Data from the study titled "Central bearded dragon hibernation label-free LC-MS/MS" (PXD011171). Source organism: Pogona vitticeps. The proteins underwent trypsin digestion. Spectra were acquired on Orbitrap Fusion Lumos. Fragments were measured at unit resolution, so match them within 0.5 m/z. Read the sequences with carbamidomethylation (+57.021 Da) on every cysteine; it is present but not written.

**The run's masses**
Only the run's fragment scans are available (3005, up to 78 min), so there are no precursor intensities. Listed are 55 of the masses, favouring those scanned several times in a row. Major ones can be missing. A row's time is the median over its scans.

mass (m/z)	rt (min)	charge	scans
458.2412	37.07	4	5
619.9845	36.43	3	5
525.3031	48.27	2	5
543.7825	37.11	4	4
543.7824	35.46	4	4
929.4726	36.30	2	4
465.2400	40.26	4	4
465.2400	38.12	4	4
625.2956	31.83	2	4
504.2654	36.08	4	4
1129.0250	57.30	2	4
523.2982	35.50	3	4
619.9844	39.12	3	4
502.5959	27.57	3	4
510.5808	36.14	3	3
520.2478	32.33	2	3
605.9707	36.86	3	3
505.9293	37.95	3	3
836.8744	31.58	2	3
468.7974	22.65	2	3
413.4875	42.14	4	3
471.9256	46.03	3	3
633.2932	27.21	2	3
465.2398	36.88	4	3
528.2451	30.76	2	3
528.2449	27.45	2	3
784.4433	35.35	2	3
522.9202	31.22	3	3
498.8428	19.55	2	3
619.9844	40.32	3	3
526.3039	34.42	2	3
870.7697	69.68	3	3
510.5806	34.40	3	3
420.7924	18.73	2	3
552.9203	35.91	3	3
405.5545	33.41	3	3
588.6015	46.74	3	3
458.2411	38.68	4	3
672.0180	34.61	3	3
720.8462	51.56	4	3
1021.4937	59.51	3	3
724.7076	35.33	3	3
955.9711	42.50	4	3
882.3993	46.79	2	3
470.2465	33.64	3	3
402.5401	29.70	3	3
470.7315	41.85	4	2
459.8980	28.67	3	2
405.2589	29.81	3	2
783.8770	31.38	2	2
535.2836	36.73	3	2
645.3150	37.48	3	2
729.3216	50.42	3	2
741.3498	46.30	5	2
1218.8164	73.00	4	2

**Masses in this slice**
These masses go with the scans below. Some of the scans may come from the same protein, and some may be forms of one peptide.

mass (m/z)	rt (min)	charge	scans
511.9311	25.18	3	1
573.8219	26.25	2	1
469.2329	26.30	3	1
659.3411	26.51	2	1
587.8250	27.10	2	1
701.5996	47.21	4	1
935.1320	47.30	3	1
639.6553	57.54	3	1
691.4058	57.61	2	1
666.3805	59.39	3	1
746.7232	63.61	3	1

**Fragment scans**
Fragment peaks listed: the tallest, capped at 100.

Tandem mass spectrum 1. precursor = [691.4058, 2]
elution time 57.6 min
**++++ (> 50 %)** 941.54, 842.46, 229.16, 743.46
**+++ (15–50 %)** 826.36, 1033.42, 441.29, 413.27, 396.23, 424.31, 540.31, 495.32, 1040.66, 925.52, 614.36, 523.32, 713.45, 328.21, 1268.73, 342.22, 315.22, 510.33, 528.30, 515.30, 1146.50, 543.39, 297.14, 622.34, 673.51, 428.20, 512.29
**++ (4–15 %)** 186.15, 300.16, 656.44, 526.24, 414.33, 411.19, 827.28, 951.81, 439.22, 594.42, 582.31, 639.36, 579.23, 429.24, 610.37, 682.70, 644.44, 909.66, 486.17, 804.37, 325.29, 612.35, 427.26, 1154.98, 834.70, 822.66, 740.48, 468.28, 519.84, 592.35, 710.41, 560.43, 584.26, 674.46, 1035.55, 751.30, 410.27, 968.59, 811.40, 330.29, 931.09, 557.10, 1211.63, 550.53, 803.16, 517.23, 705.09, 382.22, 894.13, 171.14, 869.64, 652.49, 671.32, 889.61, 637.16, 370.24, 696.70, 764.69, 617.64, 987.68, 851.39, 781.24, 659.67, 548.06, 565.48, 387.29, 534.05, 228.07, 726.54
Possible identities:
#1 LGGNVVVSLEGKPL [99%]
Source protein: Cofilin-2 isoform X1 (CFL2, A0A6J0V8T1)
Ions assigned: 229.16 is y2, 414.33 is y4, 543.39 is y5, 656.44 is y6, 743.46 is y7, 842.46 is y8, 941.54 is y9, 1040.66 is y10, 1211.63 is y12, 1268.73 is y13, 171.14 is b2, 228.07 is b3, 342.22 is b4, 441.29 is b5, 540.31 is b6, 639.36 is b7, 968.59 is b10, 396.23 is y4-H2O, 424.31 is b5-NH3, 523.32 is b6-NH3, 622.34 is b7-NH3, 413.27 is a5, 512.29 is a6, 682.70 is precursor-H2O(2+)

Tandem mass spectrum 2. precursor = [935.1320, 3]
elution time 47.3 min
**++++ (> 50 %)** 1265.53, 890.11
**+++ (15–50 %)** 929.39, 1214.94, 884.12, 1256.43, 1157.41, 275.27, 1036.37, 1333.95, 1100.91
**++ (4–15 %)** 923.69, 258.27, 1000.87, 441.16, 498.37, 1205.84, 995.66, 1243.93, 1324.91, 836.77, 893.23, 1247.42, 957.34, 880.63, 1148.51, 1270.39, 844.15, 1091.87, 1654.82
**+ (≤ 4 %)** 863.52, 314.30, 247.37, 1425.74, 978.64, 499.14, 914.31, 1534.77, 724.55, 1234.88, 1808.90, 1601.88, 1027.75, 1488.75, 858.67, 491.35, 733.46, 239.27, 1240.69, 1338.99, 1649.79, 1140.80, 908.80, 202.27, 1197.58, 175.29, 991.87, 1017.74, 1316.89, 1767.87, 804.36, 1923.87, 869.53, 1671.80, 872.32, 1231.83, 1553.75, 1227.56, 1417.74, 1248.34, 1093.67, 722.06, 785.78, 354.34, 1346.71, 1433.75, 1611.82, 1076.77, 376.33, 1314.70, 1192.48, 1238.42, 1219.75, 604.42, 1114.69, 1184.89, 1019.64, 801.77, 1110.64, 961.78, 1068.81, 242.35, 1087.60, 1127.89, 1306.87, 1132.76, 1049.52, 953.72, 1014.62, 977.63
Possible identities:
#1 HHTDLEASKITQGQFDDRYVLSSR [99%]
Source protein: Creatine kinase S-type, mitochondrial (CKMT2, A0A6J0TID5)
Ions assigned: 724.55 is y6, 880.63 is y7, 441.16 is y7(2+), 995.66 is y8, 498.37 is y8(2+), 836.77 is y14(2+), 893.23 is y15(2+), 957.34 is y16(2+), 1000.87 is y17(2+), 1036.37 is y18(2+), 1100.91 is y19(2+), 1157.41 is y20(2+), 1214.94 is y21(2+), 1265.53 is y22(2+), 844.15 is y22(3+), 1333.95 is y23(2+), 275.27 is b2, 491.35 is b4, 733.46 is b6, 1808.90 is b16, 1923.87 is b17, 978.64 is y8-NH3, 1240.69 is y10-NH3, 1425.74 is y12-NH3, 1256.43 is y22-H2O(2+), 1324.91 is y23-H2O(2+), 258.27 is b2-NH3, 247.37 is a2, 929.39 is precursor-H2O(3+)

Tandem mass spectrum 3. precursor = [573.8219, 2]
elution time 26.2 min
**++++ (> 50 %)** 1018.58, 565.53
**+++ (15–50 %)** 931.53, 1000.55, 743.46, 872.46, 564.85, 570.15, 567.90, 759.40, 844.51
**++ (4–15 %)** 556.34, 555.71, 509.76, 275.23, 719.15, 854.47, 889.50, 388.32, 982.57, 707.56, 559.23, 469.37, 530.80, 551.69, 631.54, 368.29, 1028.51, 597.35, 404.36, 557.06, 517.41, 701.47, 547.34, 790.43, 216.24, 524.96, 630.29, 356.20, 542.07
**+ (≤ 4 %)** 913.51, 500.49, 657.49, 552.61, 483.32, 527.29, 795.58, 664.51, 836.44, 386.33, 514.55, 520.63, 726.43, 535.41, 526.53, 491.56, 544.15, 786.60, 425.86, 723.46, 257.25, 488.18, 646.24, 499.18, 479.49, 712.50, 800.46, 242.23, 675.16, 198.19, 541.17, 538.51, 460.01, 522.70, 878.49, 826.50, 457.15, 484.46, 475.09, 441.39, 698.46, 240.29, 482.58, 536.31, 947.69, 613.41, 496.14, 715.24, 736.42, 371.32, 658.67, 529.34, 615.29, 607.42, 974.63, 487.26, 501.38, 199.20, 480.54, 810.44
Possible identities:
#1 KSSTPEEIKK [99%]
Source protein: Cofilin-2 isoform X1 (CFL2, A0A6J0V8T1)
Ions assigned: 388.32 is y3, 517.41 is y4, 743.46 is y6, 844.51 is y7, 931.53 is y8, 1018.58 is y9, 509.76 is y9(2+), 216.24 is b2, 630.29 is b6, 759.40 is b7, 872.46 is b8, 1000.55 is b9, 257.25 is y2-H2O, 726.43 is y6-NH3, 826.50 is y7-H2O, 913.51 is y8-H2O, 198.19 is b2-H2O, 483.32 is b5-H2O, 854.47 is b8-H2O, 982.57 is b9-H2O, 275.23 is y2 or a3, 564.85 is precursor-H2O(2+)

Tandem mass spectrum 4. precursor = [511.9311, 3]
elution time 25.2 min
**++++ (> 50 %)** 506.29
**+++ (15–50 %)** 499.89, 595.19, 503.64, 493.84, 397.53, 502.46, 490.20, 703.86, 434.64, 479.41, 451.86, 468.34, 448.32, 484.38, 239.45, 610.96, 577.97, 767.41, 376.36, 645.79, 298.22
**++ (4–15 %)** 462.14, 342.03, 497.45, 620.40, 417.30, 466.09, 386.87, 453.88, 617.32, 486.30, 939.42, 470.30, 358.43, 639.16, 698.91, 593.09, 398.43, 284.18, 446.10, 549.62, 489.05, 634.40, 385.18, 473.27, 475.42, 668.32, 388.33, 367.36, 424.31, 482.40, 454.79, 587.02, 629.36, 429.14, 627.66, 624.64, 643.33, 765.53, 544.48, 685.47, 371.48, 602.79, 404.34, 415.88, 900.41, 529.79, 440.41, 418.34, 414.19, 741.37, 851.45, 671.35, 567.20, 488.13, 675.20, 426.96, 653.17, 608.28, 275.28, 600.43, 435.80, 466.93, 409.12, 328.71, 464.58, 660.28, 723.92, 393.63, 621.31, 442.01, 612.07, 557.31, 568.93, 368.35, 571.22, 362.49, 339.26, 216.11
Possible identities:
#1 TRISHSSMQGSSKK [99%]
Source protein: Lamin isoform X1 (LMNA, A0ABM5F3T8)
Ions assigned: 275.28 is y2, 506.29 is y5, 634.40 is y6, 765.53 is y7, 426.96 is y8(2+), 939.42 is y9, 470.30 is y9(2+), 639.16 is y12(2+), 595.19 is b5, 385.18 is b7(2+), 900.41 is b8, 587.02 is b11(2+)

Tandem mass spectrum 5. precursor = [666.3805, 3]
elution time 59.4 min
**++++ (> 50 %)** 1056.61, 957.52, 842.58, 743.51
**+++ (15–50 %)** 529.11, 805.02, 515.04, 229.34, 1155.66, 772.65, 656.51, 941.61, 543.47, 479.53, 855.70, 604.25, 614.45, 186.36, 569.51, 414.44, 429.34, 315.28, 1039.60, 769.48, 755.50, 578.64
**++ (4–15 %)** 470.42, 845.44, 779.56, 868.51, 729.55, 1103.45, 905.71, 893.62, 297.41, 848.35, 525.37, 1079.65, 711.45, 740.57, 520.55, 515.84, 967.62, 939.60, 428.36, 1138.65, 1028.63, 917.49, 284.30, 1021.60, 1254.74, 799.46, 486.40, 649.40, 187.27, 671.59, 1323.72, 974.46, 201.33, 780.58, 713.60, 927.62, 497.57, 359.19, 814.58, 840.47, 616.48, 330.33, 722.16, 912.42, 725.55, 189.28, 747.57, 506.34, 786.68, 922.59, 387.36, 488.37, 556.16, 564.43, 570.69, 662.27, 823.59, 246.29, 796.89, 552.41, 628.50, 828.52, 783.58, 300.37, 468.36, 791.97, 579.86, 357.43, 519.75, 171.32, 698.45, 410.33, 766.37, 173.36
Relative to scan 1, the neutral mass is about 615.32 Da heavier. Shared peaks include scan 1's y2, y4, y5, y6, y7, y8 and y9. Moved by the same mass: that scan's b4 to 957.52 (b10 here), b5 to 1056.61 (b11 here), b6 to 1155.66 (b12 here), b7 to 1254.74 (b13 here).
Possible identities:
#1 STLGEKLGGNVVVSLEGKPL [99%]
Source protein: Cofilin-2 isoform X1 (CFL2, A0A6J0V8T1)
Ions assigned: 229.34 is y2, 357.43 is y3, 414.44 is y4, 543.47 is y5, 656.51 is y6, 743.51 is y7, 842.58 is y8, 941.61 is y9, 755.50 is y15(2+), 189.28 is b2, 359.19 is b4, 488.37 is b5, 616.48 is b6, 729.55 is b7, 957.52 is b10, 479.53 is b10(2+), 1056.61 is b11, 529.11 is b11(2+), 1155.66 is b12, 578.64 is b12(2+), 1254.74 is b13, 671.59 is b14(2+), 525.37 is y5-H2O, 725.55 is y7-H2O, 284.30 is b3-H2O, 711.45 is b7-H2O, 769.48 is b8-NH3, 939.60 is b10-H2O, 783.58 is b16-H2O(2+), 470.42 is b10-H2O(2+) or b5-H2O

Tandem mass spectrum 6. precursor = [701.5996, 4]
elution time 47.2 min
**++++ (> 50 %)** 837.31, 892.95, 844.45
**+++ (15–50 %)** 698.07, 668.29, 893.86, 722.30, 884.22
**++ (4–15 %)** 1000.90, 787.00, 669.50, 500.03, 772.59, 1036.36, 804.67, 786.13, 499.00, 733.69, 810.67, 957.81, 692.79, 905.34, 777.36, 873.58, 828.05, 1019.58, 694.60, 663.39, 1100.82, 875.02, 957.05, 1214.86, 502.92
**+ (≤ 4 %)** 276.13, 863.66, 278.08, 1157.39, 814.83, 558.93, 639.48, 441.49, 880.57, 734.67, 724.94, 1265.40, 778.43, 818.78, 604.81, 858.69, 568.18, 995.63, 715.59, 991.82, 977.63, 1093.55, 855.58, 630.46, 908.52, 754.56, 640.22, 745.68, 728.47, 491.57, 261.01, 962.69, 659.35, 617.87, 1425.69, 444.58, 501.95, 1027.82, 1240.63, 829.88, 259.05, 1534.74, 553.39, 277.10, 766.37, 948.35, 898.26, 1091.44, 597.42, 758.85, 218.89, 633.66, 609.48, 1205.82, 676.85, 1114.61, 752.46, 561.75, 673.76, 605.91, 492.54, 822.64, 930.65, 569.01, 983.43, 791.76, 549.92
The same neutral mass as scan 2, at another charge and at about the same time. Shared peaks include that scan's y15(2+), y16(2+), y17(2+), y18(2+), y19(2+), y20(2+), y21(2+) and y22(2+).
Possible identities:
#1 HHTDLEASKITQGQFDDRYVLSSR [99%]
Source protein: Creatine kinase S-type, mitochondrial (CKMT2, A0A6J0TID5)
Ions assigned: 880.57 is y7, 995.63 is y8, 722.30 is y12(2+), 786.13 is y13(2+), 892.95 is y15(2+), 957.05 is y16(2+), 1000.90 is y17(2+), 1036.36 is y18(2+), 1100.82 is y19(2+), 1157.39 is y20(2+), 1214.86 is y21(2+), 1265.40 is y22(2+), 1019.58 is b9

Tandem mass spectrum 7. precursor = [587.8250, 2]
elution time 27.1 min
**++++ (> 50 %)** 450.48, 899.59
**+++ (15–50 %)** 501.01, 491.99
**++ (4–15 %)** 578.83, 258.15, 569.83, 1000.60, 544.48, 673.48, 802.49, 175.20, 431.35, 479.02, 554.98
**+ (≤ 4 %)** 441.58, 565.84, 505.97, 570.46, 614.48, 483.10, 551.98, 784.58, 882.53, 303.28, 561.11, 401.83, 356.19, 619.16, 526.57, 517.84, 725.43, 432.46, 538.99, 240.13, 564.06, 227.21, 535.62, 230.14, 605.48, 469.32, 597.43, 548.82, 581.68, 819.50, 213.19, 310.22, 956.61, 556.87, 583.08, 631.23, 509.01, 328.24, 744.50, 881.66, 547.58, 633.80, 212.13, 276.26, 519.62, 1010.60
Possible identities:
#1 SSTPEEIKKR [99%]
Source protein: Cofilin-2 isoform X1 (CFL2, A0A6J0V8T1)
Ions assigned: 303.28 is y2, 431.35 is y3, 544.48 is y4, 673.48 is y5, 802.49 is y6, 401.83 is y6(2+), 899.59 is y7, 450.48 is y7(2+), 784.58 is y6-H2O, 882.53 is y7-NH3, 258.15 is b3-H2O, 356.19 is b4-NH3, 491.99 is y8-H2O(2+) or b9-H2O(2+), 501.01 is y8(2+) or b9(2+), 1000.60 is y8 or b9, 578.83 is precursor-H2O(2+), 432.46 is y3 iso1

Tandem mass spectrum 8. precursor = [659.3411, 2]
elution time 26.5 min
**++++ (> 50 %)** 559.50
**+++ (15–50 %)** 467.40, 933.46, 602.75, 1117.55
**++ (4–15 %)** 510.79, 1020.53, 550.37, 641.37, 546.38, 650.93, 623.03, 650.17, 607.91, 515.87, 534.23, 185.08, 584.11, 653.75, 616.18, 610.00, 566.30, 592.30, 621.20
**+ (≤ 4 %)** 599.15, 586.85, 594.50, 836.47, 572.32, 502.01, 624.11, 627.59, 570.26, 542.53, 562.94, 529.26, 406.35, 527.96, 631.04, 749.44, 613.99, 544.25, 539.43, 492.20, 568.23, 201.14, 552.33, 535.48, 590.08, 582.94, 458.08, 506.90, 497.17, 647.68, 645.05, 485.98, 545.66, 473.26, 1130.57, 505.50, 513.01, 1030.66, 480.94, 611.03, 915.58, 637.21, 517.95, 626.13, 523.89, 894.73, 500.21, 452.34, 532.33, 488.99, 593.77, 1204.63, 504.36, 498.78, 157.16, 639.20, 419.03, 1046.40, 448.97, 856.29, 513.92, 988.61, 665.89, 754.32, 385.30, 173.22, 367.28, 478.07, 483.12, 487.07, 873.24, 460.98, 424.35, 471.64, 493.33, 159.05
Possible identities:
#1 LSPSPSSQKSGSR [99%]
Source protein: Lamin isoform X1 (LMNA, A0ABM5F3T8)
Ions assigned: 406.35 is y4, 534.23 is y5, 749.44 is y7, 836.47 is y8, 933.46 is y9, 467.40 is y9(2+), 1020.53 is y10, 510.79 is y10(2+), 1117.55 is y11, 559.50 is y11(2+), 602.75 is y12(2+), 201.14 is b2, 550.37 is y11-H2O(2+)

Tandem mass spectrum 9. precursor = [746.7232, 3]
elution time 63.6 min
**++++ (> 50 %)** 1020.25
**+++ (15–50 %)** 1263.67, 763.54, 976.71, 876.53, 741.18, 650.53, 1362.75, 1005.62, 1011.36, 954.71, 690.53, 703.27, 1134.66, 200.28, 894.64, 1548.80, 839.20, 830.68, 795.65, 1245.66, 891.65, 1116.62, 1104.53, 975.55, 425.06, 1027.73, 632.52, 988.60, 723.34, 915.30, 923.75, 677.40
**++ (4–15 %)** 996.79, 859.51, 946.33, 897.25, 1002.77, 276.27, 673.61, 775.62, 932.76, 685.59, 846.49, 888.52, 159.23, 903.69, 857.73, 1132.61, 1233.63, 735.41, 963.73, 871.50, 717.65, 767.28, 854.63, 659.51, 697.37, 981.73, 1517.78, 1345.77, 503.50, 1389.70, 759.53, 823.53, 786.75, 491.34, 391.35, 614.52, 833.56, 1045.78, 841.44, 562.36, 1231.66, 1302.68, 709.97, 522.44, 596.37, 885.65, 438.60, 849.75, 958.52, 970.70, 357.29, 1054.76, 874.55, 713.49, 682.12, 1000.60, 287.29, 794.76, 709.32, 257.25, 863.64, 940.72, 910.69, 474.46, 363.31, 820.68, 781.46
Possible identities: unknown

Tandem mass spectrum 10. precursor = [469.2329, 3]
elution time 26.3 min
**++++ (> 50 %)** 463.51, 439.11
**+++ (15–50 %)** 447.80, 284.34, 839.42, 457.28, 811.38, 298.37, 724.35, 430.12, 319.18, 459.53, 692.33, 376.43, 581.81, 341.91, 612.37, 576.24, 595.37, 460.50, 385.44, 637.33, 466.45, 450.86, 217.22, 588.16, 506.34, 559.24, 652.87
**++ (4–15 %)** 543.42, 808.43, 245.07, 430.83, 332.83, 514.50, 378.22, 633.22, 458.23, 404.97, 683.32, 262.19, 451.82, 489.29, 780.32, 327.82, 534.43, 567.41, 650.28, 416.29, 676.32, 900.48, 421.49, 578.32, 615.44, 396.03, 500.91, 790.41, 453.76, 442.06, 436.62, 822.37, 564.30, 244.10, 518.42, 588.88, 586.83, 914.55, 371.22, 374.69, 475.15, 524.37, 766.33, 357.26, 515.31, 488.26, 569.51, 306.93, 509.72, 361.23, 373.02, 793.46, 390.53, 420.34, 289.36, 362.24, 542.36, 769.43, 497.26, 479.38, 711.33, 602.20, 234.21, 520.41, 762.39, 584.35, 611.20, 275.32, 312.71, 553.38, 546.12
Relative to scan 4, the neutral mass is about 128.09 Da lighter. The peaks in common include scan 4's b5, b7(2+), b8 and b11(2+). Shifted by that mass: scan 4's y5 to 378.22 (y4 here), y6 to 506.34 (y5 here), y7 to 637.33 (y6 here), y9 to 811.38 (y8 here).
Possible identities:
#1 TRISHSSMQGSSK [99%]
Source protein: Lamin isoform X1 (LMNA, A0ABM5F3T8)
Ions assigned: 234.21 is y2, 378.22 is y4, 506.34 is y5, 637.33 is y6, 319.18 is y6(2+), 724.35 is y7, 811.38 is y8, 518.42 is y10(2+), 652.87 is y12(2+), 371.22 is b3, 595.37 is b5, 298.37 is b5(2+), 341.91 is b6(2+), 769.43 is b7, 385.44 is b7(2+), 900.48 is b8, 450.86 is b8(2+), 543.42 is b10(2+), 586.83 is b11(2+), 488.26 is y5-H2O, 489.29 is y5-NH3, 463.51 is precursor-H2O(3+)

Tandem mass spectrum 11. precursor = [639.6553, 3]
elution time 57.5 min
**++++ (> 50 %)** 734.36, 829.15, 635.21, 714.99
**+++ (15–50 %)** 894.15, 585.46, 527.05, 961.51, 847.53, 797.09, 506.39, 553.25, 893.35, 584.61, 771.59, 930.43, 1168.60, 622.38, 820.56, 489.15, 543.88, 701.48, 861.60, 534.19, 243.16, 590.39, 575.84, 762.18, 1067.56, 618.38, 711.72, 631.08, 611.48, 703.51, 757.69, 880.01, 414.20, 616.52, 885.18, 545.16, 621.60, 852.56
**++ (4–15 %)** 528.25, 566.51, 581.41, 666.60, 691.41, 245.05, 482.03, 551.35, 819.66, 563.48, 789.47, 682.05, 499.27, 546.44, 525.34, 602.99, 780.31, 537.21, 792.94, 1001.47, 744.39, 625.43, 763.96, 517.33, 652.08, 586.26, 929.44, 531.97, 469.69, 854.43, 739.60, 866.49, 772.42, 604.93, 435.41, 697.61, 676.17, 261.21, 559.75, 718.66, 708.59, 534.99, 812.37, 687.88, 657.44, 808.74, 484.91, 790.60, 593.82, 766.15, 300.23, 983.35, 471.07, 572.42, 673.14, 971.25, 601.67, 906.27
Possible identities:
#1 SM[Oxidation]AARGNLIHTPYLDEL [95%]
Source protein: Cytochrome b-c1 complex subunit 2, mitochondrial (UQCRC2, A0A6J0U360)
Ions assigned: 261.21 is y2, 489.15 is y4, 652.08 is y5, 930.43 is b9, 1067.56 is b10, 534.19 is b10(2+), 1168.60 is b11, 714.99 is b13(2+), 829.15 is b15(2+), 893.35 is b16(2+)

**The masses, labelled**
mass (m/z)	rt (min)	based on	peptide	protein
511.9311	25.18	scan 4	TRISHSSMQGSSKK	LMNA
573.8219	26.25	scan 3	KSSTPEEIKK	CFL2
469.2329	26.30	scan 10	TRISHSSMQGSSK	LMNA
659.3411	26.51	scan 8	LSPSPSSQKSGSR	LMNA
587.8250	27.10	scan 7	SSTPEEIKKR	CFL2
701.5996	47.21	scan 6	HHTDLEASKITQGQFDDRYVLSSR	CKMT2
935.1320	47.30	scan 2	HHTDLEASKITQGQFDDRYVLSSR	CKMT2
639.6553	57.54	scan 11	SM[Oxidation]AARGNLIHTPYLDEL	UQCRC2
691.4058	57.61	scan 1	LGGNVVVSLEGKPL	CFL2
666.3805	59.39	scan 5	STLGEKLGGNVVVSLEGKPL	CFL2
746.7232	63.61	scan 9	unlabelled	-

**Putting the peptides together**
- Scans 1, 3, 5 and 7: 4 peptides of Cofilin-2 isoform X1 (CFL2, A0A6J0V8T1). These scans cover residues 22-32 and 147-166 of its 166 residues.
- Scans 4, 8 and 10: 3 peptides of Lamin isoform X1 (LMNA, A0ABM5F3T8). These scans cover residues 468-494 of its 740 residues.